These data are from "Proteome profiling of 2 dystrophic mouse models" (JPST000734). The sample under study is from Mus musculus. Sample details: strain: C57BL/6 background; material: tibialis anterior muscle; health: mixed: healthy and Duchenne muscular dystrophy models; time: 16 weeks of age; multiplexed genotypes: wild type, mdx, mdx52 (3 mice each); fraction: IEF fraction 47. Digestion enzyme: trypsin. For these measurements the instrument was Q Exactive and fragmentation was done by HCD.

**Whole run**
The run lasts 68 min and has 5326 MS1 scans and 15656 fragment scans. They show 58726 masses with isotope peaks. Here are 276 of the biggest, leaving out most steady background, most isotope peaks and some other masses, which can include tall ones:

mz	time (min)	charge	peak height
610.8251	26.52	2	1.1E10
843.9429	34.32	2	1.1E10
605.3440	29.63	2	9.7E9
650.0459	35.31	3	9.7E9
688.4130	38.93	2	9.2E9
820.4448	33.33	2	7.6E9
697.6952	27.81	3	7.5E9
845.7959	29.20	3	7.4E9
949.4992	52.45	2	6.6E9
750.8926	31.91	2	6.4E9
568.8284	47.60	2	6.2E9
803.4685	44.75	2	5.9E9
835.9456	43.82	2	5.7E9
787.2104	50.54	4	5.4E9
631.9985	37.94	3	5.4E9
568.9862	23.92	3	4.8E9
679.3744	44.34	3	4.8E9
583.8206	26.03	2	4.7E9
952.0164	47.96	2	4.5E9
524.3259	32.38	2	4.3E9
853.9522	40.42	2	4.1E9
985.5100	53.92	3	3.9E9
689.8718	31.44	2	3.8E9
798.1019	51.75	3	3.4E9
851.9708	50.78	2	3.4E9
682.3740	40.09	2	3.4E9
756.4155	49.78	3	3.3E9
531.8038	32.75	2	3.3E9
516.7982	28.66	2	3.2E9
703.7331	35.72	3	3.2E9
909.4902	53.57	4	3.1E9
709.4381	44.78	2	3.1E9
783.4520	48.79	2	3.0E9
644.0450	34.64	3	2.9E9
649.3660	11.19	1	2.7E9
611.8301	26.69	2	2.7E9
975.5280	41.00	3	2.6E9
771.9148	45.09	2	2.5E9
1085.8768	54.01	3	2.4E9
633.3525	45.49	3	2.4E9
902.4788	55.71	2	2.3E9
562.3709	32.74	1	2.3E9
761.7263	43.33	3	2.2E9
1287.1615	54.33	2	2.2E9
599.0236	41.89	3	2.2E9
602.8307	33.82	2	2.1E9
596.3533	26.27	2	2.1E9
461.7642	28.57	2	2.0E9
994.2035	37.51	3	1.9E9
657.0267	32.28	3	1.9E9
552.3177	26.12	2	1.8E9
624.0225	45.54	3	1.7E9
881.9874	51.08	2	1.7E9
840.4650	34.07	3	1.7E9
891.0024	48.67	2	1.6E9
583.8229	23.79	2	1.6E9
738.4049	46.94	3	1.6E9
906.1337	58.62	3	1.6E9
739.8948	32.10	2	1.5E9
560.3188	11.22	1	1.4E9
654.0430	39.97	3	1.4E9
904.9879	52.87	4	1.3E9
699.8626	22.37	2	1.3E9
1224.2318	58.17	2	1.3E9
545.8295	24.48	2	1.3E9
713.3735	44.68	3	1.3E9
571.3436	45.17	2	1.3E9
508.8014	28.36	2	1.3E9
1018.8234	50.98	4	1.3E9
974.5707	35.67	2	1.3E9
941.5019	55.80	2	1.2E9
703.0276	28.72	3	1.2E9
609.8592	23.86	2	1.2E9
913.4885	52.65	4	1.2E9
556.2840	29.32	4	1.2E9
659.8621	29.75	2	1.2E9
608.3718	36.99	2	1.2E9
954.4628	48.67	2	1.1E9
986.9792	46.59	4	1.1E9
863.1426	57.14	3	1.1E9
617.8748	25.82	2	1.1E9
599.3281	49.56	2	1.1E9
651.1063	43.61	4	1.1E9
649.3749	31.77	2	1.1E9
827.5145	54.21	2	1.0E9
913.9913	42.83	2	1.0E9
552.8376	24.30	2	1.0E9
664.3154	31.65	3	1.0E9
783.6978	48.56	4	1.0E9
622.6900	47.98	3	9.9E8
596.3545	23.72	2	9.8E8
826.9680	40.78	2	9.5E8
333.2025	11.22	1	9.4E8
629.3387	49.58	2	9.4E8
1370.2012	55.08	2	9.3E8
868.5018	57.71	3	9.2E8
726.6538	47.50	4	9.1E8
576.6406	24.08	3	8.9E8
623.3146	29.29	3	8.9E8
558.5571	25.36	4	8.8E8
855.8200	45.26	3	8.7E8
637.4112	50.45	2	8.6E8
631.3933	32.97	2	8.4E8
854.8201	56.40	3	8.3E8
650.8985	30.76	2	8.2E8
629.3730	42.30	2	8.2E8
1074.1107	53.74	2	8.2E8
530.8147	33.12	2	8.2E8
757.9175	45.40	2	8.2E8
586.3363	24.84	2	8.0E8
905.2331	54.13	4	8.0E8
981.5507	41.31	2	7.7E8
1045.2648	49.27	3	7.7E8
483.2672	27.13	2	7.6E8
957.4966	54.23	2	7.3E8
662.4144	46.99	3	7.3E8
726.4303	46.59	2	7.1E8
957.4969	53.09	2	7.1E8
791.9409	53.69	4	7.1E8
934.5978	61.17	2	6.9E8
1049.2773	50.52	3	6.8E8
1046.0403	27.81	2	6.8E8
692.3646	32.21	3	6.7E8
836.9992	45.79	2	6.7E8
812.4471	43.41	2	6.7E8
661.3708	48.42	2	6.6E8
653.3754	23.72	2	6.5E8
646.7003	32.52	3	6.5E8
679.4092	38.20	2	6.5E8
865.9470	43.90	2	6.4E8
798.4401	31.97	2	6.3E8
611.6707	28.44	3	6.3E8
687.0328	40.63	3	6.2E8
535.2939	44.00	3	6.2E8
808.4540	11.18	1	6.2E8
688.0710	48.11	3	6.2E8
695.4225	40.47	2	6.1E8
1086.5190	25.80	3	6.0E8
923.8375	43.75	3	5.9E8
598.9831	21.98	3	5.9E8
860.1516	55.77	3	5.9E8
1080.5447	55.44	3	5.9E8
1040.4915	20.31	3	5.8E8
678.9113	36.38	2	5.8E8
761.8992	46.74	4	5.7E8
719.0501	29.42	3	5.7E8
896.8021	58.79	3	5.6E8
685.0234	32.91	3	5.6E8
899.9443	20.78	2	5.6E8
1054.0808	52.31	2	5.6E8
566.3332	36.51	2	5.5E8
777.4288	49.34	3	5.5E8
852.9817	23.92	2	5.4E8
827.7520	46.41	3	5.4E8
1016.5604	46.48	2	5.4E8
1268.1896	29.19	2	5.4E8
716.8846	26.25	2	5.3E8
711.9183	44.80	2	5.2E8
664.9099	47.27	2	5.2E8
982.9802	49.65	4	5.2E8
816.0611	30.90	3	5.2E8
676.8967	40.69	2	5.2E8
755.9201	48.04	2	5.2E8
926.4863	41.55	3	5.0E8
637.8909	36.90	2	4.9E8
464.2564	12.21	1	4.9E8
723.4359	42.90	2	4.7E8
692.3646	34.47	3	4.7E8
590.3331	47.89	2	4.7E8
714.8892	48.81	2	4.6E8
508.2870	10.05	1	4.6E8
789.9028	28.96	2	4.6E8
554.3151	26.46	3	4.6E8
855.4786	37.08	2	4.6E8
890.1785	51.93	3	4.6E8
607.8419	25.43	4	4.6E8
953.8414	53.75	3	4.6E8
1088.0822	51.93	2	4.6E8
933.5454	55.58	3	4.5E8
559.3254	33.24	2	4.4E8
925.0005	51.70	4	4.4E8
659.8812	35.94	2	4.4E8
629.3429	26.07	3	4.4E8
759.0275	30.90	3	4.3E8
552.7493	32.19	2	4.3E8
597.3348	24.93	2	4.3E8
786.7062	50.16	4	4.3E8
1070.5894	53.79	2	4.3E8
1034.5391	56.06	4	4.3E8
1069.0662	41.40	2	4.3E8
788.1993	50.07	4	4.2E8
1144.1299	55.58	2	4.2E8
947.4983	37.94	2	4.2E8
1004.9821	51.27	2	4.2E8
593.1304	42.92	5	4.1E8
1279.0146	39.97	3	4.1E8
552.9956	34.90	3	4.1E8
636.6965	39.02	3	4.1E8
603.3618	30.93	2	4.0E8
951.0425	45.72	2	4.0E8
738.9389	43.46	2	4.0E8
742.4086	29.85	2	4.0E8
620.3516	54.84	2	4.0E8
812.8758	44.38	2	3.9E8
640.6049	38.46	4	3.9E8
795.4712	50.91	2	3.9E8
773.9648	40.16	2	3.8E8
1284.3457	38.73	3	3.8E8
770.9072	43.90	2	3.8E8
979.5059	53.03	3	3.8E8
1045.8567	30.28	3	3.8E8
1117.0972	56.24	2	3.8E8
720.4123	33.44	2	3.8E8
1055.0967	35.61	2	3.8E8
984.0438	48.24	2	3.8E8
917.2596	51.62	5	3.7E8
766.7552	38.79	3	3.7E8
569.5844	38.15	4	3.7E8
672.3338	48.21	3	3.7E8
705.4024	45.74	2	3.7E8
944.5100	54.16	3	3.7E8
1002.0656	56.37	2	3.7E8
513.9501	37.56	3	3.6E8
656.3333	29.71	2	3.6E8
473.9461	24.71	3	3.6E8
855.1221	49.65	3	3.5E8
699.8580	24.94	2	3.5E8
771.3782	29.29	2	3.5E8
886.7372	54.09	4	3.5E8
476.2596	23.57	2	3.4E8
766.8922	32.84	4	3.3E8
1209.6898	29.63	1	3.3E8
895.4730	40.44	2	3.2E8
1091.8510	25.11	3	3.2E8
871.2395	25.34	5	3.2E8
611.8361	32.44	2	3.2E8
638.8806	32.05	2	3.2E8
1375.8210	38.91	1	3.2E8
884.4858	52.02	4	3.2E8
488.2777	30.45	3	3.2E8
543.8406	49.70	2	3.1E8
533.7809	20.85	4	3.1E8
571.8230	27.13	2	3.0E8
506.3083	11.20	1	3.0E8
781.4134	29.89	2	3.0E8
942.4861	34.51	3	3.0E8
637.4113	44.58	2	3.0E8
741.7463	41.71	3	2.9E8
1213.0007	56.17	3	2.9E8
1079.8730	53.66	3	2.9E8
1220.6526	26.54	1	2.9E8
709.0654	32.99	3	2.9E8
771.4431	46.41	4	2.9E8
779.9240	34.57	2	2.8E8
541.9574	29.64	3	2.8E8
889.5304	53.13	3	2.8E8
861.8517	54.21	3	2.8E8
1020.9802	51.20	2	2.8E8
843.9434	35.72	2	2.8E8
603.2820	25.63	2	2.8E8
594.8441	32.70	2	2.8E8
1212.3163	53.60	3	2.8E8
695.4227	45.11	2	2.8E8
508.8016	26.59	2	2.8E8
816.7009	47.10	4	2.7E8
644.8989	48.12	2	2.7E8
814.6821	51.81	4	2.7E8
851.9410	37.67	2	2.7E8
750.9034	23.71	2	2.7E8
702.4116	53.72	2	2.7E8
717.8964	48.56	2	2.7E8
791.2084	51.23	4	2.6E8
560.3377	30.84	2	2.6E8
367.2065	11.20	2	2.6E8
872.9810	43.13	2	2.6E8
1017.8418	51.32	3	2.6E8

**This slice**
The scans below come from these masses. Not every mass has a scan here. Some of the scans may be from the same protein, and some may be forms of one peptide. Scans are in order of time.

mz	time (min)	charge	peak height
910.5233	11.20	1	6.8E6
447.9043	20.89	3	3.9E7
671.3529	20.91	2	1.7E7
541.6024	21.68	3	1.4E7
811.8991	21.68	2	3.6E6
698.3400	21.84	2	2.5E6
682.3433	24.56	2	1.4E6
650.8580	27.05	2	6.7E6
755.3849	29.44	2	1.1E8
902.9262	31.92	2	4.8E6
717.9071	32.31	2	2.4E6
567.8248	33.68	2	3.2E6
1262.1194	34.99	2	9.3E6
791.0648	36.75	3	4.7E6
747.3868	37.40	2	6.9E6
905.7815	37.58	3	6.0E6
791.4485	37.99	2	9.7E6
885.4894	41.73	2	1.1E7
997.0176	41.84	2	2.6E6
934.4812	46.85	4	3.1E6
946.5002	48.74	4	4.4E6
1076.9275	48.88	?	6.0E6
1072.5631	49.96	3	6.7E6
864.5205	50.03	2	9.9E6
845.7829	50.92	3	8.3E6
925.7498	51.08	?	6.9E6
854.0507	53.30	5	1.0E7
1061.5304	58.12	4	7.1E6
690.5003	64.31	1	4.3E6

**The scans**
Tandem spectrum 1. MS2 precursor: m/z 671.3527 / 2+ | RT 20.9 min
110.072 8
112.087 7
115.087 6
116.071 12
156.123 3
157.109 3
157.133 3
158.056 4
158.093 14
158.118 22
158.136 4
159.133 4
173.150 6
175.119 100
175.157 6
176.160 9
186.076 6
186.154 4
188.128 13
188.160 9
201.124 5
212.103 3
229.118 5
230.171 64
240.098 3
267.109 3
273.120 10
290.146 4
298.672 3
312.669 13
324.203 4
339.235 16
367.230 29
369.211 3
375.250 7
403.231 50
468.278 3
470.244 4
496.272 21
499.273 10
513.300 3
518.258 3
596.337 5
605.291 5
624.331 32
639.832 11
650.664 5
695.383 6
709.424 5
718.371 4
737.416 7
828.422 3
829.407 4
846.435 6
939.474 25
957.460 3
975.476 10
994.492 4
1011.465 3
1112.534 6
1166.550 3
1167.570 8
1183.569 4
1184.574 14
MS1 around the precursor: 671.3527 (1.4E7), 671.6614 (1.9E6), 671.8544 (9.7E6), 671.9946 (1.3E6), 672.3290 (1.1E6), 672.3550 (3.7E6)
Sequences that fit: {"(+229.16)-HEQISDLDR": "high, 99%"}
From: Tripeptidyl-peptidase 2 (Tpp2, Q64514)
Explained peaks: Imm-H at 110.072, Imm-R-NH3 at 112.087, y1-H2O at 157.109, y1-NH3 at 158.093, y1 at 175.119, int IS at 201.124, int DL at 229.118, intact tag at 230.171, y2-NH3 at 273.120, y2 at 290.146, a1 at 339.235, b1 at 367.230, b4 2+ at 369.211, y3 at 403.231, a2 at 468.278, b6 2+ at 470.244, b2 at 496.272, y4 at 518.258, a3 at 596.337, y5 at 605.291, b3 at 624.331, a4 at 709.424, y6 at 718.371, b4 at 737.416, y7-H2O at 828.422, y7-NH3 at 829.407, y7 at 846.435, b6 at 939.474, y8-H2O at 957.460, y8 at 975.476

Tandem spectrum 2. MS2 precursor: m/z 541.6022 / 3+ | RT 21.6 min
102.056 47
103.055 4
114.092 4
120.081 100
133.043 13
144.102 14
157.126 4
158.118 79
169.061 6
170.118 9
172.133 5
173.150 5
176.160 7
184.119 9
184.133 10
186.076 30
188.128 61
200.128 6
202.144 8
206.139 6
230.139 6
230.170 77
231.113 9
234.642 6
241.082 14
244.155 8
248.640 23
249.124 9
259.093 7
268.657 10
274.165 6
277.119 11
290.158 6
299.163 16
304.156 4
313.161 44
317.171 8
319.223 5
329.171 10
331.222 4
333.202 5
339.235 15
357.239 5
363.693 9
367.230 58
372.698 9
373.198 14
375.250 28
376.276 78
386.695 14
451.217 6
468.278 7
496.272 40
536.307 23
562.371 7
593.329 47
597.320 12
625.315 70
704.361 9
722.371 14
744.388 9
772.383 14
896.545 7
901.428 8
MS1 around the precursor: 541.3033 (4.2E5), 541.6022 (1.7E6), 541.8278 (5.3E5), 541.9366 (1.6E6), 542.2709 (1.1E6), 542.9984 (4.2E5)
Sequences that fit: {"(+229.16)-HEEFEEGC(+57.02)K(+229.16)": "high, 99%"}
From: Glyoxalase domain-containing protein 4 (Glod4, Q9CPV4)
Explained peaks: Imm-E at 102.056, Imm-F at 120.081, Imm-C(cam) at 133.043, b1 2+ at 184.119, intact tag at 230.170, int EE-H2O at 241.082, b2 2+ at 248.640, int EF-CO at 249.124, int EE at 259.093, y2 2+ at 268.657, int EF at 277.119, b3-H2O 2+ at 304.156, b3 2+ at 313.161, a1 at 339.235, b1 at 367.230, y1 at 376.276, b4 2+ at 386.695, b5 2+ at 451.217, a2 at 468.278, b2 at 496.272, y2 at 536.307, y3 at 593.329, a3 at 597.320, b3 at 625.315, y4-H2O at 704.361, y4 at 722.371, a4 at 744.388, b4 at 772.383, b5 at 901.428

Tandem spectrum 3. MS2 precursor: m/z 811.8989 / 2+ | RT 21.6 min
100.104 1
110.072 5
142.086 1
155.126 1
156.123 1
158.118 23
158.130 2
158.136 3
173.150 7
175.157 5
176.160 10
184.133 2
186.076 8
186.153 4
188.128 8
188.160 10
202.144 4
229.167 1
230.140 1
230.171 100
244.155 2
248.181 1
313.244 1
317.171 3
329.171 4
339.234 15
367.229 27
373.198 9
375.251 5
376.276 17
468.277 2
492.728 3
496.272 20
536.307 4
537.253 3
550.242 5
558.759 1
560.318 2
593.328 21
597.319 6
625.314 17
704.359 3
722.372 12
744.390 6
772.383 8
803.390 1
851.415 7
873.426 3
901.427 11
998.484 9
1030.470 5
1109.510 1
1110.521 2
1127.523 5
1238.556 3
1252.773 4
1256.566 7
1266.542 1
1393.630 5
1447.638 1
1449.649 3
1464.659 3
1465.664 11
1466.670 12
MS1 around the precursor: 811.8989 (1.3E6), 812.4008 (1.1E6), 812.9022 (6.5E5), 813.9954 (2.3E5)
The same neutral mass as scan 2, in a different charge state and at about the same time. The peaks in common include scan 2's b2, b3, b4, b5, y1, y2, y3 and y4.
Sequences that fit: {"(+229.16)-HEEFEEGC(+57.02)K(+229.16)": "high, 99%"}
From: Glyoxalase domain-containing protein 4 (Glod4, Q9CPV4)
Explained peaks: Imm-H at 110.072, intact tag at 230.171, a1 at 339.234, b1 at 367.229, y1 at 376.276, a2 at 468.277, b2 at 496.272, y2 at 536.307, y3 at 593.328, a3 at 597.319, b3 at 625.314, y4-H2O at 704.359, y4 at 722.372, a4 at 744.390, b4 at 772.383, precursor-NH3 2+ at 803.390, y5 at 851.415, a5 at 873.426, b5 at 901.427, y6 at 998.484, b6 at 1030.470, y7-H2O at 1109.510, y7-H2O 13C at 1110.521, y7 at 1127.523, y8-H2O at 1238.556, y8 at 1256.566

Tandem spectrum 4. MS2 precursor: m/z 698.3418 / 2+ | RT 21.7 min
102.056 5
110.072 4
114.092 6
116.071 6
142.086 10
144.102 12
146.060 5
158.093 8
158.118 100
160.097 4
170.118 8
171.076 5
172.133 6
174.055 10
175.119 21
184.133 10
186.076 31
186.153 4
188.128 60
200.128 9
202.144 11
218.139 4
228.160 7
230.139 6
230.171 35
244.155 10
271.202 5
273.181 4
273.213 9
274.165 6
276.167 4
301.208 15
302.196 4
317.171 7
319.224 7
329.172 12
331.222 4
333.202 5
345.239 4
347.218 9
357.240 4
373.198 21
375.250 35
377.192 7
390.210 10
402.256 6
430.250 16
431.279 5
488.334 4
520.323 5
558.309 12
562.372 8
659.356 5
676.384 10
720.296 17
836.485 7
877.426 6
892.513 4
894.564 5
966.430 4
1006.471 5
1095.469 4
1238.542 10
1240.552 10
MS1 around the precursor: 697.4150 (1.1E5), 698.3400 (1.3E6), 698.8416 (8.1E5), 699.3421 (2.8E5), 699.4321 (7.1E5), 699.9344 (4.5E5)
Sequences that fit: {"(+229.16)-AEQTW(+31.99)ENTR": "fairly high, 90%"}
From: Isoform 3 of Titin (Ttn, A2ASS6-3)
Explained peaks: Imm-E at 102.056, y1-NH3 at 158.093, y1 at 175.119, intact tag at 230.171, a1 at 273.213, y2 at 276.167, b1 at 301.208, y3 at 390.210, a2 at 402.256, b2 at 430.250, b3 at 558.309, b4 at 659.356, y5-NH3 at 720.296, b5 at 877.426, y7 at 966.430, b6 at 1006.471, y8 at 1095.469

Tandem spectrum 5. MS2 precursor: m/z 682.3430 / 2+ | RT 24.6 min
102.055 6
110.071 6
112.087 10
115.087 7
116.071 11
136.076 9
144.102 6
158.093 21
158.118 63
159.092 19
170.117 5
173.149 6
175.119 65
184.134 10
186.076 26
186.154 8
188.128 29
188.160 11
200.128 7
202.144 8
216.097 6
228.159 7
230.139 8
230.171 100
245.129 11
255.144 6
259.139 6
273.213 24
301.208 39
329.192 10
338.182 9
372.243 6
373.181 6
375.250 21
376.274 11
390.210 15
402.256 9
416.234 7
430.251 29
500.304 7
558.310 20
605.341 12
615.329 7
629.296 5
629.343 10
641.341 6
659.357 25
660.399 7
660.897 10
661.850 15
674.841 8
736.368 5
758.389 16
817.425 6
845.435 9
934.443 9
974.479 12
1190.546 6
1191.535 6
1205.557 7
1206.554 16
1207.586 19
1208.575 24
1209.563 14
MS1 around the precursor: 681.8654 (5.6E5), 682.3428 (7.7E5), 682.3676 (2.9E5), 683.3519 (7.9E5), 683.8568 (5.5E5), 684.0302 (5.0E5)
Compared with scan 4, this peptide measures about 32.00 Da lighter. The peaks in common include scan 4's b1, b2, b3, b4, y1 and y3. Moved by the same mass: that scan's b5 to 845.435, b6 to 974.479, y7 to 934.443.
Sequences that fit: {"(+229.16)-AEQTWENTR": "high, 99%"}
From: Isoform 3 of Titin (Ttn, A2ASS6-3)
Explained peaks: Imm-E at 102.055, Imm-R-NH3 at 112.087, y1-NH3 at 158.093, Imm-W at 159.092, y1 at 175.119, intact tag at 230.171, y2-NH3 at 259.139, a1 at 273.213, b1 at 301.208, y3-NH3 at 373.181, y3 at 390.210, a2 at 402.256, b2 at 430.251, b3 at 558.310, b4-H2O at 641.341, b4 at 659.357, b5 at 845.435, y7 at 934.443, b6 at 974.479

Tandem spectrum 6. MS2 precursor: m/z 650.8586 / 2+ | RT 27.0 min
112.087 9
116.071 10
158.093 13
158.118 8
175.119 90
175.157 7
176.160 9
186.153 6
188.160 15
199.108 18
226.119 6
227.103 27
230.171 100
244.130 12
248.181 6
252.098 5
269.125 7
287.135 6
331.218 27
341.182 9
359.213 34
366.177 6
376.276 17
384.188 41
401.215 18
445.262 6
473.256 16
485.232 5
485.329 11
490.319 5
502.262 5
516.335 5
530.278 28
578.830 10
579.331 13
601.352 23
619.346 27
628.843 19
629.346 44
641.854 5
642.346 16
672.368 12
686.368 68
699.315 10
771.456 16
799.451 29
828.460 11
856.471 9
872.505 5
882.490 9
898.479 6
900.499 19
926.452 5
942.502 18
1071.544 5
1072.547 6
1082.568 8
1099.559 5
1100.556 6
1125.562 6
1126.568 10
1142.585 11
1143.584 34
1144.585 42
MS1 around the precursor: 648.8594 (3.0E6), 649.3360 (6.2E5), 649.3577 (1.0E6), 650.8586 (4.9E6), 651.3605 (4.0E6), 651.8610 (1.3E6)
Sequences that fit: {"(+229.16)-ENGVGITPER": "high, 99%"}
From: Microtubule-associated protein (Map4, A0A0G2JFH2)
Explained peaks: Imm-R-NH3 at 112.087, y1-NH3 at 158.093, y1 at 175.119, int TP at 199.108, int PE at 227.103, intact tag at 230.171, y2-NH3 at 287.135, a1 at 331.218, b1 at 359.213, y3-NH3 at 384.188, y3 at 401.215, a2 at 445.262, b2 at 473.256, y4-NH3 at 485.232, y4 at 502.262, b3 at 530.278, a4 at 601.352, b4 at 629.346, precursor-H2O 2+ at 641.854, precursor-NH3 2+ at 642.346, y6 at 672.368, b5 at 686.368, a6 at 771.456, b6 at 799.451, y8 at 828.460, a7 at 872.505, b7-H2O at 882.490, b7 at 900.499, y9 at 942.502

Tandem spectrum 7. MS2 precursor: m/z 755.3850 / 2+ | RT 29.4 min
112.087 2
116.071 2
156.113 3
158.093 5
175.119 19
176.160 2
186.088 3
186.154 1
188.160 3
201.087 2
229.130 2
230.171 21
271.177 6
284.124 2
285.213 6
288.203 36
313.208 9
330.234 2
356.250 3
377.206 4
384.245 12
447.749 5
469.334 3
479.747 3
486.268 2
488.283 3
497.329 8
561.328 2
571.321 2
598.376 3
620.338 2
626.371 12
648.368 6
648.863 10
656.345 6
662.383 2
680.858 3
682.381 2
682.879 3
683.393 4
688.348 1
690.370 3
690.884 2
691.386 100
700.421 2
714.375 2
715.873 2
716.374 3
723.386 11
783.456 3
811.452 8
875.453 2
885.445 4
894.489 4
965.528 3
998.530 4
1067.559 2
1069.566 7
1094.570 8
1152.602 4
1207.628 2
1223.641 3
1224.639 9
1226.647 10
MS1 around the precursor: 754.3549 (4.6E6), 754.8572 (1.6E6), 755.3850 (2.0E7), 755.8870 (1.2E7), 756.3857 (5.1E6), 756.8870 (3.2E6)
Sequences that fit: {"(+229.16)-M(+15.99)ALEGQM(+15.99)AELR": "high, 99%"}
From: Obscurin (Obscn, A2AAJ9)
Explained peaks: Imm-R-NH3 at 112.087, y1-NH3 at 158.093, y1 at 175.119, intact tag at 230.171, y2-NH3 at 271.177, y2 at 288.203, b1 at 377.206, b2-CH4SO at 384.245, y4 at 488.283, b3-CH4SO at 497.329, b3 at 561.328, y5-CH4SO at 571.321, b4-CH4SO at 626.371, b5-CH4SO at 683.393, b4 at 690.370, precursor-CH4SO 2+ at 723.386, b6-CH4SO at 811.452, b6 at 875.453, y8-CH4SO at 885.445, y9-CH4SO at 998.530, y10-CH4SO at 1069.566

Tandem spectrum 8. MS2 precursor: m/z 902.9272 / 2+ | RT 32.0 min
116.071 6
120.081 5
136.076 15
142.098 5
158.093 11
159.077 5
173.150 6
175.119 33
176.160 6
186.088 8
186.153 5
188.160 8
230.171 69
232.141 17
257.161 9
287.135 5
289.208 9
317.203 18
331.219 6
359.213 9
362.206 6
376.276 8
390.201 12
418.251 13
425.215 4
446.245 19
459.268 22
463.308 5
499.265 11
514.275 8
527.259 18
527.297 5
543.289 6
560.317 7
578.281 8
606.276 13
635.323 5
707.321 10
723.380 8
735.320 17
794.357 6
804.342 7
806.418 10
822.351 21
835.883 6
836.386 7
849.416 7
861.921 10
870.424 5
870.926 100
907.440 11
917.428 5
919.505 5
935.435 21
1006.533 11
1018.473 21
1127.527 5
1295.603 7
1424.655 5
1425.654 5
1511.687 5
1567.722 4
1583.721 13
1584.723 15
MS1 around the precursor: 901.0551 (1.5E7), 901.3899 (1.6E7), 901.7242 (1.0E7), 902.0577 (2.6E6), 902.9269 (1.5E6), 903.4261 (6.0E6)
Sequences that fit: {"(+229.16)-SEC(+57.02)ESLM(+15.99)YTGQVR": "high, 99%"}
From: Sodium channel protein type 4 subunit alpha (Scn4a, Q9ER60)
Explained peaks: Imm-Y at 136.076, y1-NH3 at 158.093, y1 at 175.119, intact tag at 230.171, y2-NH3 at 257.161, int TGQ at 287.135, a1 at 289.208, b1 at 317.203, a2 at 418.251, b2 at 446.245, y4 at 459.268, y9-NH3 2+ at 527.259, y5-NH3 at 543.289, y5 at 560.317, a3 at 578.281, b3 at 606.276, a4 at 707.321, y6 at 723.380, b4 at 735.320, a5 at 794.357, b5-H2O at 804.342, y7-CH4SO at 806.418, b5 at 822.351, precursor-CH4SO 2+ at 870.926, a6 at 907.440, b6-H2O at 917.428, y8-CH4SO at 919.505, b6 at 935.435, y9-CH4SO at 1006.533, b7-CH4SO at 1018.473, y11-CH4SO at 1295.603, y12-CH4SO at 1424.655, y12-CH4SO 13C at 1425.654

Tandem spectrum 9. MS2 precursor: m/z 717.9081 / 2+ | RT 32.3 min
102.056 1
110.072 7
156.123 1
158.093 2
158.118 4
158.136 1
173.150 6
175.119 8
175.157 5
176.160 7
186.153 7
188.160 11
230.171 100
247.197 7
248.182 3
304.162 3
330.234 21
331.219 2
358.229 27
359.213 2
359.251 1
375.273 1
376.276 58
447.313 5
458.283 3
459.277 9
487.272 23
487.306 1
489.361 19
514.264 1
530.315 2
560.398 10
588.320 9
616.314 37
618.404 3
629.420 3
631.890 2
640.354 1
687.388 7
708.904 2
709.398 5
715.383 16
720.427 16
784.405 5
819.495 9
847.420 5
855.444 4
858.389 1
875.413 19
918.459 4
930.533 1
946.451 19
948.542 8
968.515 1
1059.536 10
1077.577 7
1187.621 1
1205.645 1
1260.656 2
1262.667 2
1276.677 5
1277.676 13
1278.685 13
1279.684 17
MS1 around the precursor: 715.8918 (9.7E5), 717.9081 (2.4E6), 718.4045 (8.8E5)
Sequences that fit: {"(+229.16)-QEEVC(+57.02)AIK(+229.16)": "high, 99%"}
From: Sodium channel protein type 4 subunit alpha (Scn4a, Q9ER60)
Explained peaks: Imm-E at 102.056, intact tag at 230.171, a1 at 330.234, b1 at 358.229, y1-NH3 at 359.251, y1 at 376.276, a2 at 459.277, b2 at 487.272, y2 at 489.361, y3 at 560.398, a3 at 588.320, b3 at 616.314, a4 at 687.388, precursor-H2O 2+ at 708.904, precursor-NH3 2+ at 709.398, b4 at 715.383, y4 at 720.427, y5 at 819.495, a5 at 847.420, b5-NH3 at 858.389, b5 at 875.413, a6 at 918.459, y6-H2O at 930.533, b6 at 946.451, y6 at 948.542, b7 at 1059.536, y7 at 1077.577

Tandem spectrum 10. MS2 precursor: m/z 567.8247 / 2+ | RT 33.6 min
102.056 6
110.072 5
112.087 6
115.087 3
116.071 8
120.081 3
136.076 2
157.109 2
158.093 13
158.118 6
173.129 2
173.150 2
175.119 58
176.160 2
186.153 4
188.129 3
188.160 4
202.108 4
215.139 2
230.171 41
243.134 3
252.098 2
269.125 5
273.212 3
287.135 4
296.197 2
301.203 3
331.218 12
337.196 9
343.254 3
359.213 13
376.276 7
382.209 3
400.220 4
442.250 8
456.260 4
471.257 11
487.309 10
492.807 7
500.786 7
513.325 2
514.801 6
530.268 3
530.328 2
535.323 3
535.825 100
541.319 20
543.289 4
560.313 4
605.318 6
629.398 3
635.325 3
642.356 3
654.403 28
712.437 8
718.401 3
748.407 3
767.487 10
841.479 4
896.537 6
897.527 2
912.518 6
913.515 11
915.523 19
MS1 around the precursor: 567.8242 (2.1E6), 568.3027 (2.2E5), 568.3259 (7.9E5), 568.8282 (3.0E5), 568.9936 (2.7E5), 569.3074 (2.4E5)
Sequences that fit: {"(+229.16)-EM(+15.99)VLLER": "high, 99%"}
From: Extracellular tyrosine-protein kinase PKDCC (Pkdcc, Q5RJI4)
Explained peaks: Imm-E at 102.056, Imm-R-NH3 at 112.087, y1-H2O at 157.109, y1-NH3 at 158.093, y1 at 175.119, intact tag at 230.171, y2-NH3 at 287.135, a1 at 331.218, b1 at 359.213, y3-NH3 at 400.220, b2-CH4SO at 442.250, y4 at 530.328, precursor-CH4SO 2+ at 535.825, b3-CH4SO at 541.319, b3 at 605.318, y5 at 629.398, b4-CH4SO at 654.403, y6-CH4SO at 712.437, b4 at 718.401, b5-CH4SO at 767.487

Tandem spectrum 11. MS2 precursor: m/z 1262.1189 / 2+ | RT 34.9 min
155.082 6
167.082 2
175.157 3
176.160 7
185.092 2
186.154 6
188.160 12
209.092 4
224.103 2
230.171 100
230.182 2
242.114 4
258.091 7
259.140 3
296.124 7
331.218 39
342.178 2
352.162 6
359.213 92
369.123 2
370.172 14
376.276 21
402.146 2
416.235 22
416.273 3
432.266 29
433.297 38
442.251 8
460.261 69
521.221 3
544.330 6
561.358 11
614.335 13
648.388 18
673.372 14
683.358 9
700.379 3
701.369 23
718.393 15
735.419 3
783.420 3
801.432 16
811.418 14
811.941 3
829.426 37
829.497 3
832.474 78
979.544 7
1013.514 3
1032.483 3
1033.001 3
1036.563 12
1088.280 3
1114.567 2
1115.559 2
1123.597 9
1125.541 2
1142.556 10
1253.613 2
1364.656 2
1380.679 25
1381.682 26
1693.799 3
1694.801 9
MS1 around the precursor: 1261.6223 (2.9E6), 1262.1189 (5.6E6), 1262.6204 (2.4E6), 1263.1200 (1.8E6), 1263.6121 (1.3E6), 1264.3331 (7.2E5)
Sequences that fit: {"(+229.16)-ETPGSQPSEPC(+57.02)SGFPSSQGK(+229.16) picked at isotope +1": "high, 99%"}
From: Microtubule-associated protein (Map4, A0A0G2JFH2)
Explained peaks: int PG at 155.082, int PS-H2O at 167.082, int PS at 185.092, int PGS-H2O at 224.103, intact tag at 230.171, int PGS at 242.114, int PC(+57.02) at 258.091, a1 at 331.218, b1 at 359.213, int PGSQ at 370.172, y1 at 376.276, int PC(+57.02)SG at 402.146, y2-NH3 at 416.273, a2 at 432.266, y2 at 433.297, b2-H2O at 442.251, b2 at 460.261, y3-NH3 at 544.330, y3 at 561.358, b4 at 614.335, y4 at 648.388, a5 at 673.372, b5-H2O at 683.358, b5 at 701.369, y5-NH3 at 718.393, y5 at 735.419, a6 at 801.432, b6-H2O at 811.418, b6 at 829.426, y6 at 832.474, y7 at 979.544, b8 at 1013.514, y8 at 1036.563, y9 at 1123.597, b9 at 1142.556, y11 at 1380.679, y11 13C at 1381.682, y14 at 1693.799, y14 13C at 1694.801

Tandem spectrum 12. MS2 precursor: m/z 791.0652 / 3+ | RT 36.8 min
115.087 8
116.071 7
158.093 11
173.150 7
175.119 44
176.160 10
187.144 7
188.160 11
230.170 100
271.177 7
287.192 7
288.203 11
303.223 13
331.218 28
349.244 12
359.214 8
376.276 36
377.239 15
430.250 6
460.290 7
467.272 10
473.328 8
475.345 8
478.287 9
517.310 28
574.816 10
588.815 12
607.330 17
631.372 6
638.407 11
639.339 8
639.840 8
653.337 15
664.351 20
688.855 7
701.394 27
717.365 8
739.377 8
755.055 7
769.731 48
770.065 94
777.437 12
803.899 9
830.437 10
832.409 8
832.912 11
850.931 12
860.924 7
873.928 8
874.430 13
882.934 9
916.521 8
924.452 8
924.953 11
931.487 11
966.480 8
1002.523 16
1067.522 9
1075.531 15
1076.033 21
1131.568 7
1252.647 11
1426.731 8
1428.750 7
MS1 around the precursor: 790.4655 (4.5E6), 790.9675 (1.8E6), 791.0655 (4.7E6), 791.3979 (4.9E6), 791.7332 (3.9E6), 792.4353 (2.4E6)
Sequences that fit: {"(+229.16)-FTEGLRNEEATEGTM(+15.99)ATLR": "high, 99%"}
From: Obscurin (Obscn, A2AAJ9)
Explained peaks: y1-NH3 at 158.093, y1 at 175.119, intact tag at 230.170, y2-NH3 at 271.177, y2 at 288.203, a1 at 349.244, b1 at 377.239, y4 at 460.290, b6 2+ at 467.272, b2 at 478.287, b8 2+ at 588.815, b3 at 607.330, b9 2+ at 653.337, b4 at 664.351, b10 2+ at 688.855, y7-CH4SO at 701.394, b11 2+ at 739.377, precursor-CH4SO 3+ at 769.731, precursor-CH4SO 3+ 13C at 770.065, b5 at 777.437, b12 2+ at 803.899, y8-CH4SO at 830.437, b13 2+ at 832.409, b13 2+ 13C at 832.912, b14-H2O 2+ at 873.928, b14-NH3 2+ at 874.430, b14 2+ at 882.934, y9-CH4SO at 931.487, y10-CH4SO at 1002.523, y11-CH4SO at 1131.568

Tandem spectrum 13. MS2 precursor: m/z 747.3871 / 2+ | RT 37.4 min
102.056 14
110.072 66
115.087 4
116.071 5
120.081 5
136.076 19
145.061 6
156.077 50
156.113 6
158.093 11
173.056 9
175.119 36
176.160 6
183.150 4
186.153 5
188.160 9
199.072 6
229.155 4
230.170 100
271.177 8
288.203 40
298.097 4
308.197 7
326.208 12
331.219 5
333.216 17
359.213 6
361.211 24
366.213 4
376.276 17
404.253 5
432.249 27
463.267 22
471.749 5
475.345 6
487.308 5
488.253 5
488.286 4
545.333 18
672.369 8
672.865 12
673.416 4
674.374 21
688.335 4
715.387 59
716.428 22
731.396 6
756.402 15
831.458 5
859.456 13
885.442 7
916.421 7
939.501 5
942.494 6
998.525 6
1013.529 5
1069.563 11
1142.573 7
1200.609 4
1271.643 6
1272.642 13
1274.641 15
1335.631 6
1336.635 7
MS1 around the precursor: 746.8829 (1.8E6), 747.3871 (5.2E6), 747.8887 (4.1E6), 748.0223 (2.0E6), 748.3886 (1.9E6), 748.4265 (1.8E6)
Compared with scan 7, the neutral mass is about 16.00 Da lighter. Shared peaks include that scan's y1, y2 and y4. Shifted by that mass: scan 7's b1 to 361.211, b3 to 545.333, b4 to 674.374, b6 to 859.456.
Sequences that fit: {"(+229.16)-MALEGQM(+15.99)AELR": "high, 99%"}
From: Obscurin (Obscn, A2AAJ9)
Explained peaks: Imm-E at 102.056, y1-NH3 at 158.093, y1 at 175.119, intact tag at 230.170, y2-NH3 at 271.177, y2 at 288.203, a1 at 333.216, b1 at 361.211, a2 at 404.253, b2 at 432.249, y4 at 488.286, b3 at 545.333, b4 at 674.374, precursor-CH4SO 2+ at 715.387, b5 at 731.396, y7-CH4SO at 756.402, a6 at 831.458, b6 at 859.456, y8-CH4SO at 885.442, b7-CH4SO at 942.494, y9-CH4SO at 998.525, b8-CH4SO at 1013.529, y10-CH4SO at 1069.563, b9-CH4SO at 1142.573

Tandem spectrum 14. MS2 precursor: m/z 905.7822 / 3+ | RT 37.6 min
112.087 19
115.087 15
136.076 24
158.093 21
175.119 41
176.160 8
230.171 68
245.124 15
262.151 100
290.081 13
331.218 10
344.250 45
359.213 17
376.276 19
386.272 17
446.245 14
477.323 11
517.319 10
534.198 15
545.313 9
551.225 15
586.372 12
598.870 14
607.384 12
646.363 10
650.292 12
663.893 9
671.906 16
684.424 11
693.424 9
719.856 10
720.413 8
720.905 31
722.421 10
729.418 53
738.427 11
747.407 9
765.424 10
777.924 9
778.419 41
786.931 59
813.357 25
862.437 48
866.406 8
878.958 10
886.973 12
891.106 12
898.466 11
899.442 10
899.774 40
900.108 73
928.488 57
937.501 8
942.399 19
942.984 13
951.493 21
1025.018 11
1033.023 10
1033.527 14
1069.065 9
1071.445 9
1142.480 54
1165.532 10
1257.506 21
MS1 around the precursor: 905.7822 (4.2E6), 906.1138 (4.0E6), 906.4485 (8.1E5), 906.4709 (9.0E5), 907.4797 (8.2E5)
Sequences that fit: {"(+229.16)-RTLTVSGLREDDAEEYVC(+57.02)ESR picked at isotope +1": "high, 99%"}
From: Obscurin (Obscn, A2AAJ9)
Explained peaks: Imm-R-NH3 at 112.087, Imm-Y at 136.076, y1-NH3 at 158.093, y1 at 175.119, intact tag at 230.171, y2-NH3 at 245.124, y2 at 262.151, int C(+57.02)E at 290.081, b1 at 386.272, y4-NH3 at 534.198, y4 at 551.225, b9-NH3 2+ at 598.870, b9 2+ at 607.384, y5 at 650.292, b10 2+ at 671.906, b4-NH3 at 684.424, b11-H2O 2+ at 720.413, b11-NH3 2+ at 720.905, b11 2+ at 729.418, b12-H2O 2+ at 777.924, b12-NH3 2+ at 778.419, b12 2+ at 786.931, y6 at 813.357, b14 2+ at 886.973, precursor-H2O 3+ at 899.442, precursor-NH3 3+ at 899.774, precursor-NH3 3+ 13C at 900.108, y7 at 942.399, b15-NH3 2+ at 942.984, b15 2+ at 951.493, b16 2+ at 1033.023, b16 2+ 13C at 1033.527, y8 at 1071.445, y9 at 1142.480, y10 at 1257.506

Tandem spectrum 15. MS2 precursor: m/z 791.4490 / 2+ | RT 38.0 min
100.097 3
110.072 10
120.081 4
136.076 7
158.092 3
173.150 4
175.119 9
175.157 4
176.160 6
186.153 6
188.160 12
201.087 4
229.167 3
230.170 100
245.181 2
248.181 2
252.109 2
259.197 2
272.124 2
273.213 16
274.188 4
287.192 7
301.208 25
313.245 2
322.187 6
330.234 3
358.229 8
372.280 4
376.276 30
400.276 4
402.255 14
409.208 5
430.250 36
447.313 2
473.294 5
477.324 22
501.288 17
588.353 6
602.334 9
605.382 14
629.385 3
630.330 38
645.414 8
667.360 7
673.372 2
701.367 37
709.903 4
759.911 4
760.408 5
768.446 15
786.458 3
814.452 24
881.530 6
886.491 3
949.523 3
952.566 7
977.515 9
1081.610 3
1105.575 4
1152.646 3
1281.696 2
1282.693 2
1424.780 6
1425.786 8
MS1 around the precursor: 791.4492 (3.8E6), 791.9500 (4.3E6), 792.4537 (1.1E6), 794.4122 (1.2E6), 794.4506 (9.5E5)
Sequences that fit: {"(+229.16)-AEAEALYQTK(+229.16)": "high, 99%"}
From: Keratin, type II cytoskeletal 2 oral (Krt76, Q3UV17) (or a close relative), a common contaminant
Explained peaks: Imm-Y at 136.076, int EA at 201.087, intact tag at 230.170, int AEA at 272.124, a1 at 273.213, b1 at 301.208, y1 at 376.276, a2 at 402.255, b2 at 430.250, a3 at 473.294, y2 at 477.324, b3 at 501.288, y3-NH3 at 588.353, a4 at 602.334, y3 at 605.382, b4 at 630.330, a5 at 673.372, b5 at 701.367, y4 at 768.446, a6 at 786.458, b6 at 814.452, y5 at 881.530, a7 at 949.523, y6 at 952.566, b7 at 977.515, y7 at 1081.610, b8 at 1105.575, y8 at 1152.646, y9 at 1281.696, y9 13C at 1282.693

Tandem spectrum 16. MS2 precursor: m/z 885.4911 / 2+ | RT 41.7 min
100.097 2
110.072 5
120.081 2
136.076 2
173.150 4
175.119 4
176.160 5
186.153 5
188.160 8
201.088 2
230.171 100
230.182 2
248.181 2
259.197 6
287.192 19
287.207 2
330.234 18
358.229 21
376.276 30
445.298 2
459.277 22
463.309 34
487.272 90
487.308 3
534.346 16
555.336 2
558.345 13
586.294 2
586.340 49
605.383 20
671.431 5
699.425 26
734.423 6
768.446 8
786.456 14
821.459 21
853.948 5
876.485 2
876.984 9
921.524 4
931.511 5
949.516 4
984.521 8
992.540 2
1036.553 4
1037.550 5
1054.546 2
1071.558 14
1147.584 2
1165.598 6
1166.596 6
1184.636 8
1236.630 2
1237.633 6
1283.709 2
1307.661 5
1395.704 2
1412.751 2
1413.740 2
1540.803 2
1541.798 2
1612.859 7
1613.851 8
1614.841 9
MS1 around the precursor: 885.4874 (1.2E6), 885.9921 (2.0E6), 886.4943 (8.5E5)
Sequences that fit: {"(+229.16)-GAEVLSYSEAASK(+229.16)": "high, 99%"}
From: Metalloreductase STEAP4 (Steap4, Q923B6)
Explained peaks: Imm-Y at 136.076, int AE at 201.088, intact tag at 230.171, a1 at 259.197, b1 at 287.192, a2 at 330.234, b2 at 358.229, y1 at 376.276, y2-H2O at 445.298, a3 at 459.277, y2 at 463.309, b3 at 487.272, y3 at 534.346, a4 at 558.345, b4 at 586.340, y4 at 605.383, a5 at 671.431, b5 at 699.425, y5 at 734.423, b6-H2O at 768.446, b6 at 786.456, y6 at 821.459, precursor-H2O 2+ at 876.485, precursor-NH3 2+ at 876.984, a7 at 921.524, b7-H2O at 931.511, b7 at 949.516, y7 at 984.521, b8 at 1036.553, b8 13C at 1037.550, y8 at 1071.558, b9-H2O at 1147.584, b9 at 1165.598, b9 13C at 1166.596, y9 at 1184.636, b10 at 1236.630, y10 at 1283.709, b11 at 1307.661, y11 at 1412.751

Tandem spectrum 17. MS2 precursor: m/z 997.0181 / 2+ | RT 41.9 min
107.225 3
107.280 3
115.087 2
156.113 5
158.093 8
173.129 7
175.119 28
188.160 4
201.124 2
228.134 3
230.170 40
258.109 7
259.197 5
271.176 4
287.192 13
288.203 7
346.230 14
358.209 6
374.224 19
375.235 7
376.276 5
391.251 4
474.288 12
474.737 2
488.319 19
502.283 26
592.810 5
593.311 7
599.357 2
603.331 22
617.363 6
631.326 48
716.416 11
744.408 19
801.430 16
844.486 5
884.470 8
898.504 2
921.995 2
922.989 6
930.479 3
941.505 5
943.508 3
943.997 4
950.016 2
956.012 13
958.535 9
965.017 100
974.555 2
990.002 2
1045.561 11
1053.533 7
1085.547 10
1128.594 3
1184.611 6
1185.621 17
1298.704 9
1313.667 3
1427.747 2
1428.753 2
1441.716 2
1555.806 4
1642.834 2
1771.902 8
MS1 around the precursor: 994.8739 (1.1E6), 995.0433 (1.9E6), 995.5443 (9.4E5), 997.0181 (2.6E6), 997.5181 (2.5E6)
Sequences that fit: {"(+229.16)-GSQELGM(+15.99)SNVQELSLR": "high, 99%"}
From: Brefeldin A-inhibited guanine nucleotide-exchange protein 1 (Arfgef1, G3X9K3)
Explained peaks: y1-NH3 at 158.093, int LS-CO at 173.129, y1 at 175.119, int LS at 201.124, int VQ at 228.134, intact tag at 230.170, int QE at 258.109, a1 at 259.197, y2-NH3 at 271.176, b1 at 287.192, y2 at 288.203, a2 at 346.230, y3-NH3 at 358.209, b2 at 374.224, y3 at 375.235, a3 at 474.288, y4 at 488.319, b3 at 502.283, y5-H2O at 599.357, a4 at 603.331, y5 at 617.363, b4 at 631.326, a5 at 716.416, b5 at 744.408, b6 at 801.430, y7 at 844.486, b7-CH4SO at 884.470, y8-NH3 at 941.505, y8 at 958.535, precursor-CH4SO 2+ at 965.017, y9 at 1045.561, b9-CH4SO at 1085.547, b10-CH4SO at 1184.611, y11-CH4SO at 1185.621, y12-CH4SO at 1298.704, y13-CH4SO at 1427.747, y13-CH4SO 13C at 1428.753, b12-CH4SO at 1441.716, y14-CH4SO at 1555.806, y15-CH4SO at 1642.834

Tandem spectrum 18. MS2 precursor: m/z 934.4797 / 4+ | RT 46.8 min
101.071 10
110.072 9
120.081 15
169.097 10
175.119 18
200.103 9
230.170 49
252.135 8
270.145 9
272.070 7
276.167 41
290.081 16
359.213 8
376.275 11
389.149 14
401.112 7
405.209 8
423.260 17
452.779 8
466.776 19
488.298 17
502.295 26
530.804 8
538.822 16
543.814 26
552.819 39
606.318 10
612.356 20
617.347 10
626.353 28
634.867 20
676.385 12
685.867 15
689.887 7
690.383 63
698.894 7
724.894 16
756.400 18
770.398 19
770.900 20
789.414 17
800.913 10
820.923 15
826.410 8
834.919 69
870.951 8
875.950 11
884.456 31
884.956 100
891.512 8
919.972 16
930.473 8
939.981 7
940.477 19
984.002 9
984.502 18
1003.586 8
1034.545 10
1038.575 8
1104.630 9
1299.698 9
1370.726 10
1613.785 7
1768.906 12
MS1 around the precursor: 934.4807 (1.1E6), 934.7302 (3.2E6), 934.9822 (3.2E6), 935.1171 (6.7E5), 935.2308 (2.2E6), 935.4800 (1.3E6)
Sequences that fit: {"(+229.16)-EK(+229.16)ESATFQC(+57.02)EVAQPATEAAW(+3.99)FK(+229.16)EETR": "fairly high, 85%"}
From: Obscurin (Obscn, A2AAJ9)
Explained peaks: Imm-Q at 101.071, Imm-F at 120.081, int PA at 169.097, y1 at 175.119, int AQ at 200.103, intact tag at 230.170, int PAT-H2O at 252.135, int PAT at 270.145, int C(+57.02)E-H2O at 272.070, y2 at 276.167, int C(+57.02)E at 290.081, b1 at 359.213, int C(+57.02)EV at 389.149, y3 at 405.209, b3 2+ at 423.260, b4 2+ at 466.776, b5 2+ at 502.295, b6-H2O 2+ at 543.814, b6 2+ at 552.819, y7-NH3 2+ at 606.318, b7-H2O 2+ at 617.347, b7 2+ at 626.353, y9 2+ at 685.867, b8 2+ at 690.383, b9 2+ at 770.398, b9 2+ 13C at 770.900, y11 2+ at 800.913, b10-NH3 2+ at 826.410, b10 2+ at 834.919, b11 2+ at 884.456, y13 2+ at 884.956, y5 at 891.512, b12 2+ at 919.972, y14-H2O 2+ at 939.981, y14-NH3 2+ at 940.477, b13 2+ at 984.002, y15 2+ at 984.502, b5 at 1003.586, y6 at 1038.575, b6 at 1104.630, y8 at 1299.698, y9 at 1370.726, y13 at 1768.906

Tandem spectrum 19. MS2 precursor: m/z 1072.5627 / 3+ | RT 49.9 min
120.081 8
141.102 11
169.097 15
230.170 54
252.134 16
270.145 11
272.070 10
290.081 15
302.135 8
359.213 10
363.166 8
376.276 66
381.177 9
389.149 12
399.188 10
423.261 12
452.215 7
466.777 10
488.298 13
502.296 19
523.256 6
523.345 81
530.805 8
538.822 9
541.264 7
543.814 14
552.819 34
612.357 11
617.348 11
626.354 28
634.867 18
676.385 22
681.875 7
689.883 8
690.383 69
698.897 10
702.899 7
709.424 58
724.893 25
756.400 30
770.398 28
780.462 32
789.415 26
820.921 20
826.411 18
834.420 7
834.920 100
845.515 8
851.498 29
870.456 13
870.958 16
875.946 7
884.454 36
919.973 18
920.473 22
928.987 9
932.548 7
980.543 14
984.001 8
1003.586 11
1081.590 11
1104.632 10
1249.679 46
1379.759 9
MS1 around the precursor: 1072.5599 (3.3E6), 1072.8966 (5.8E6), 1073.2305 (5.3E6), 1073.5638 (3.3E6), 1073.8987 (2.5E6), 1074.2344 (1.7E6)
Against scan 18, this peptide measures about 519.22 Da lighter. The peaks in common include scan 18's b6 2+, b7 2+, b8 2+, b9 2+, b10 2+, b11 2+, b12 2+ and b13 2+. Moved by the same mass, divided by the ion's charge: scan 18's y8 to 780.462 (y4 here), y9 to 851.498 (y5 here), y13 to 1249.679 (y9 here), y15 2+ to 724.893 (y11 2+ here).
Sequences that fit: {"(+229.16)-EK(+229.16)ESATFQC(+57.02)EVAQPATEAAWFK(+229.16)": "high, 99%"}
From: Obscurin (Obscn, A2AAJ9)
Explained peaks: Imm-F at 120.081, int PA-CO at 141.102, int PA at 169.097, intact tag at 230.170, int PAT-H2O at 252.134, int PAT at 270.145, int C(+57.02)E-H2O at 272.070, int C(+57.02)E at 290.081, int ATE at 302.135, b1 at 359.213, y1 at 376.276, int C(+57.02)EV at 389.149, int PATE at 399.188, b3 2+ at 423.261, b4 2+ at 466.777, b5 2+ at 502.296, y2 at 523.345, int PATEAA at 541.264, b6-H2O 2+ at 543.814, b6 2+ at 552.819, b7-H2O 2+ at 617.348, b7 2+ at 626.354, b8-NH3 2+ at 681.875, b8 2+ at 690.383, y3 at 709.424, y11 2+ at 724.893, b9 2+ at 770.398, y4 at 780.462, b10-NH3 2+ at 826.411, b10 2+ at 834.920, b3 at 845.515, y5 at 851.498, b11-NH3 2+ at 875.946, b11 2+ at 884.454, b12 2+ at 919.973, b12 2+ 13C at 920.473, b4 at 932.548, y6 at 980.543, b13 2+ at 984.001, b5 at 1003.586, y7 at 1081.590, b6 at 1104.632, y9 at 1249.679, b8 at 1379.759

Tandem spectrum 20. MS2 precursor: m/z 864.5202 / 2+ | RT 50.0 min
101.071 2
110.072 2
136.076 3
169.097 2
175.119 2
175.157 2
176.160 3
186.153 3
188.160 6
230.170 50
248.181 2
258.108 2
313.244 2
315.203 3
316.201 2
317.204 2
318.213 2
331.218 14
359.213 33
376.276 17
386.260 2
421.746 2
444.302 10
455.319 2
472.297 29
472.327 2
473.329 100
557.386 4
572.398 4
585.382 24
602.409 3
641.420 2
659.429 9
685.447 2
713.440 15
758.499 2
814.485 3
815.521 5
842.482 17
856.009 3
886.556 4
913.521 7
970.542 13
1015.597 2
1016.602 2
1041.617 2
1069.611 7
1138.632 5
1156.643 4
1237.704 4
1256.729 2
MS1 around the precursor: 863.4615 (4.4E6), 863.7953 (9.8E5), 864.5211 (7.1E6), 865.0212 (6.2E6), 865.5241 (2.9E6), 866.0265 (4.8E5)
Sequences that fit: {"(+229.16)-ELLQEAGVSVPK(+229.16)": "high, 99%"}
From: Succinate--CoA ligase [ADP-forming] subunit beta, mitochondrial (Sucla2, Q9Z2I9)
Explained peaks: Imm-Q at 101.071, intact tag at 230.170, int QE at 258.108, a1 at 331.218, b1 at 359.213, y1 at 376.276, a2 at 444.302, y2-H2O at 455.319, b2 at 472.297, y2 at 473.329, a3 at 557.386, y3 at 572.398, b3 at 585.382, y4-H2O at 641.420, y4 at 659.429, a4 at 685.447, b4 at 713.440, y5 at 758.499, a5 at 814.485, y6 at 815.521, b5 at 842.482, precursor-NH3 2+ at 856.009, y7 at 886.556, b6 at 913.521, b7 at 970.542, y8 at 1015.597, y8 13C at 1016.602, a8 at 1041.617, b8 at 1069.611, b9-H2O at 1138.632, b9 at 1156.643, b10-H2O at 1237.704

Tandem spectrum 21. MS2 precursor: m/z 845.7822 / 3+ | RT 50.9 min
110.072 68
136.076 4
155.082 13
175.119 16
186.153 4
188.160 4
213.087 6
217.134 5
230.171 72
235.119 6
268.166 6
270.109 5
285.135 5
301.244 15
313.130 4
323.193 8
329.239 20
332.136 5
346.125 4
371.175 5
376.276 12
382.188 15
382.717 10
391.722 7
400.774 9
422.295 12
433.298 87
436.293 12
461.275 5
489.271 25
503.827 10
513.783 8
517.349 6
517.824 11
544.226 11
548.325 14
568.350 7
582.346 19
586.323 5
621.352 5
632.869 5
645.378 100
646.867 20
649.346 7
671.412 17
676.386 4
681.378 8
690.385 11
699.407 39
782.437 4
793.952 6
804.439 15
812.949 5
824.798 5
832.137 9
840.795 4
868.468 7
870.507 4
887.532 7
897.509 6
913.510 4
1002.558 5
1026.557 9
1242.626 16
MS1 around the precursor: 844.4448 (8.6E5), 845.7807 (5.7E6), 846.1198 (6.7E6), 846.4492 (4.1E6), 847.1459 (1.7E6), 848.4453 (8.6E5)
Sequences that fit: {"(+229.16)-VC(+57.02)PLPTTEDPGLPFHPN(+0.98)GK(+229.16)": "high, 99%"}
From: LanC-like protein 2 (Lancl2, Q9JJK2)
Explained peaks: Imm-H at 110.072, int PG at 155.082, int DP at 213.087, intact tag at 230.171, int HP at 235.119, int PGL at 268.166, int DPG at 270.109, int FH at 285.135, a1 at 301.244, y4 2+ at 323.193, b1 at 329.239, int TED at 346.125, int C(+57.02)PL at 371.175, y1 at 376.276, int PFH at 382.188, y5 2+ at 391.722, y2 at 433.298, a2 at 461.275, b2 at 489.271, y7 2+ at 513.783, int PTTED at 544.226, y3 at 548.325, b3 at 586.323, y4 at 645.378, int PGLPFH at 649.346, a4 at 671.412, b4 at 699.407, y5 at 782.437, b6 at 897.509, y7 at 1026.557, b9 at 1242.626

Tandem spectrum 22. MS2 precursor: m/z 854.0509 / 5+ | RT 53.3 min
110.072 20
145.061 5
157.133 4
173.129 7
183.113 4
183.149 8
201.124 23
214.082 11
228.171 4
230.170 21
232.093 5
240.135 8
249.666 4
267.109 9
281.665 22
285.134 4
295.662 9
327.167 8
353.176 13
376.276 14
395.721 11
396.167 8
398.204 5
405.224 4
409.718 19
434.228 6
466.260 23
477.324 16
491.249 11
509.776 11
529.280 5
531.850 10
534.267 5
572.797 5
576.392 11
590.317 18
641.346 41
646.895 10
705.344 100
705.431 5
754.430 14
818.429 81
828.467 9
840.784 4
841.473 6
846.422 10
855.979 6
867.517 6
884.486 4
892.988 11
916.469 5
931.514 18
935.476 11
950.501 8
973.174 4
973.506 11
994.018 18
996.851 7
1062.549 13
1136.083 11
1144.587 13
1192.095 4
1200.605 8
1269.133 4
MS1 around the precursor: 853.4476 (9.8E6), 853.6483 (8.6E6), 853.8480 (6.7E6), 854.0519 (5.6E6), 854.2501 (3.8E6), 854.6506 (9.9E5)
Sequences that fit: {"(+229.16)-GM(+15.99)GVDIISGSLALGPIHEFHSDEFSETEK(+229.16)EVTK(+229.16) picked at isotope +3": "high, 99%"}
From: Caveolae-associated protein 4 (Cavin4, A2AMM0)
Explained peaks: Imm-H at 110.072, int SG at 145.061, int IS-CO at 173.129, int IS-H2O at 183.113, int IS at 201.124, int SGS-H2O at 214.082, intact tag at 230.170, int SGS at 232.093, int HE at 267.109, int FH at 285.134, y1 at 376.276, int GPIH at 405.224, b2 at 434.228, y2 at 477.324, b3 at 491.249, y5 2+ at 531.850, y3 at 576.392, b4 at 590.317, b5-CH4SO at 641.346, y7 2+ at 646.895, b5 at 705.344, y4 at 705.431, b6-CH4SO at 754.430, b6 at 818.429, y10 2+ at 828.467, y17 3+ at 846.422, b7-CH4SO at 867.517, y11 2+ at 892.988, y19 3+ at 916.469, b7 at 931.514, y20 3+ at 935.476, y12 2+ at 950.501, y21 3+ at 973.174, y21 3+ 13C at 973.506, y13 2+ at 994.018, y22 3+ at 996.851, y14 2+ at 1062.549, y15 2+ at 1136.083, b10-H2O at 1144.587, y16-NH3 2+ at 1192.095, y16 2+ at 1200.605, y17 2+ at 1269.133

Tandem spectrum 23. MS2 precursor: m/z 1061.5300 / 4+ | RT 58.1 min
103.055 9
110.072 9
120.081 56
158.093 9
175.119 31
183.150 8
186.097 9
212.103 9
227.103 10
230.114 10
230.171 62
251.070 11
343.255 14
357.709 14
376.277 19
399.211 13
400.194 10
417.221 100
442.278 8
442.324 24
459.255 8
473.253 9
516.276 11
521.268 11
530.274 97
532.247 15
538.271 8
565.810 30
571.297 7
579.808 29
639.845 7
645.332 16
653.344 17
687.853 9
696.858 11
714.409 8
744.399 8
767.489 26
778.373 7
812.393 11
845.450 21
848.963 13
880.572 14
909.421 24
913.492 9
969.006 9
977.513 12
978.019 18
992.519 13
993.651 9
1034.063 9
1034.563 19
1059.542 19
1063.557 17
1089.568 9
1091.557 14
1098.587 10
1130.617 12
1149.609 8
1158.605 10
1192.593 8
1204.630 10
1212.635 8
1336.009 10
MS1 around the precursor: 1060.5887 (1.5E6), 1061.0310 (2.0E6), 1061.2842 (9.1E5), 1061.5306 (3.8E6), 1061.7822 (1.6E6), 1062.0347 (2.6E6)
Sequences that fit: {"(+229.16)-RIEGGSSN(+0.98)VFSM(+15.99)FEQTQIQEFK(+229.16)EAFTIMDQNR": "very low, 35%"}
From: Myosin regulatory light chain 2, ventricular/cardiac muscle isoform (Myl2, P51667), if the peptide is right
Explained peaks: Imm-F at 120.081, y1-NH3 at 158.093, y1 at 175.119, intact tag at 230.171, y3-H2O at 399.211, y3-NH3 at 400.194, y3 at 417.221, b8 2+ at 516.276, y4 at 532.247, b9 2+ at 565.810, b9 at 1130.617

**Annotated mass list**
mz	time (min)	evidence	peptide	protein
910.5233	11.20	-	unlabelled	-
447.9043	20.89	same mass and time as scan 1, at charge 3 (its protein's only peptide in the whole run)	(+229.16)-HEQISDLDR	Tpp2 (rests on one peptide)
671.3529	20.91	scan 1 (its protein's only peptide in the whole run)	(+229.16)-HEQISDLDR	Tpp2 (rests on one peptide)
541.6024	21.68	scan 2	(+229.16)-HEEFEEGC(+57.02)K(+229.16)	Glod4
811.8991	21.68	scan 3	(+229.16)-HEEFEEGC(+57.02)K(+229.16)	Glod4
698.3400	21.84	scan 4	(+229.16)-AEQTW(+31.99)ENTR	Ttn
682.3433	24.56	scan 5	(+229.16)-AEQTWENTR	Ttn
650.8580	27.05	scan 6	(+229.16)-ENGVGITPER	Map4
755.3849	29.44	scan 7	(+229.16)-M(+15.99)ALEGQM(+15.99)AELR	Obscn
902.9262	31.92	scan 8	(+229.16)-SEC(+57.02)ESLM(+15.99)YTGQVR	Scn4a
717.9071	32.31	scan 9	(+229.16)-QEEVC(+57.02)AIK(+229.16)	Scn4a
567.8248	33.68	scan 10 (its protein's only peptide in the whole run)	(+229.16)-EM(+15.99)VLLER	Pkdcc (rests on one peptide)
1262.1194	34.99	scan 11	(+229.16)-ETPGSQPSEPC(+57.02)SGFPSSQGK(+229.16) picked at isotope +1	Map4
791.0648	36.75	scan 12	(+229.16)-FTEGLRNEEATEGTM(+15.99)ATLR	Obscn
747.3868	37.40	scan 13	(+229.16)-MALEGQM(+15.99)AELR	Obscn
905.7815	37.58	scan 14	(+229.16)-RTLTVSGLREDDAEEYVC(+57.02)ESR picked at isotope +1	Obscn
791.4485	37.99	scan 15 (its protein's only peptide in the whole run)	(+229.16)-AEAEALYQTK(+229.16)	Krt76 (or a close relative), a contaminant (rests on one peptide)
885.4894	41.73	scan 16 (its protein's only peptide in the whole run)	(+229.16)-GAEVLSYSEAASK(+229.16)	Steap4 (rests on one peptide)
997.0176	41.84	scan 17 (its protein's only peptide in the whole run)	(+229.16)-GSQELGM(+15.99)SNVQELSLR	Arfgef1 (rests on one peptide)
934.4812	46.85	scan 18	(+229.16)-EK(+229.16)ESATFQC(+57.02)EVAQPATEAAW(+3.99)FK(+229.16)EETR	Obscn
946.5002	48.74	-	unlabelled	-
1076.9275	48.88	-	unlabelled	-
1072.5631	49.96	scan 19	(+229.16)-EK(+229.16)ESATFQC(+57.02)EVAQPATEAAWFK(+229.16)	Obscn
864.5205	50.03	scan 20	(+229.16)-ELLQEAGVSVPK(+229.16)	Sucla2
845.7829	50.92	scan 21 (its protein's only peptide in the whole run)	(+229.16)-VC(+57.02)PLPTTEDPGLPFHPN(+0.98)GK(+229.16)	Lancl2 (rests on one peptide)
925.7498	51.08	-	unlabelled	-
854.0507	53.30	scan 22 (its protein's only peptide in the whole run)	(+229.16)-GM(+15.99)GVDIISGSLALGPIHEFHSDEFSETEK(+229.16)EVTK(+229.16) picked at isotope +3	Cavin4 (rests on one peptide)
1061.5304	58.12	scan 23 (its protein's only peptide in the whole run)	(+229.16)-RIEGGSSN(+0.98)VFSM(+15.99)FEQTQIQEFK(+229.16)EAFTIMDQNR (only a guess)	Myl2, if the peptide is right (rests on one peptide)
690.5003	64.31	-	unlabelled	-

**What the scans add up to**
- Scans 6 and 11: 2 peptides of Microtubule-associated protein (Map4, A0A0G2JFH2). These scans cover residues 27-46 and 854-863 of its 1441 residues.
- Scans 7, 12, 13, 14, 18 and 19: 5 peptides of Obscurin (Obscn, A2AAJ9). These scans cover residues 344-369, 2296-2316, 2948-2958 and 4045-4063 of its 8886 residues.
- Scans 8 and 9: 2 peptides of Sodium channel protein type 4 subunit alpha (Scn4a, Q9ER60). These scans cover residues 1201-1213 and 1720-1727 of its 1841 residues.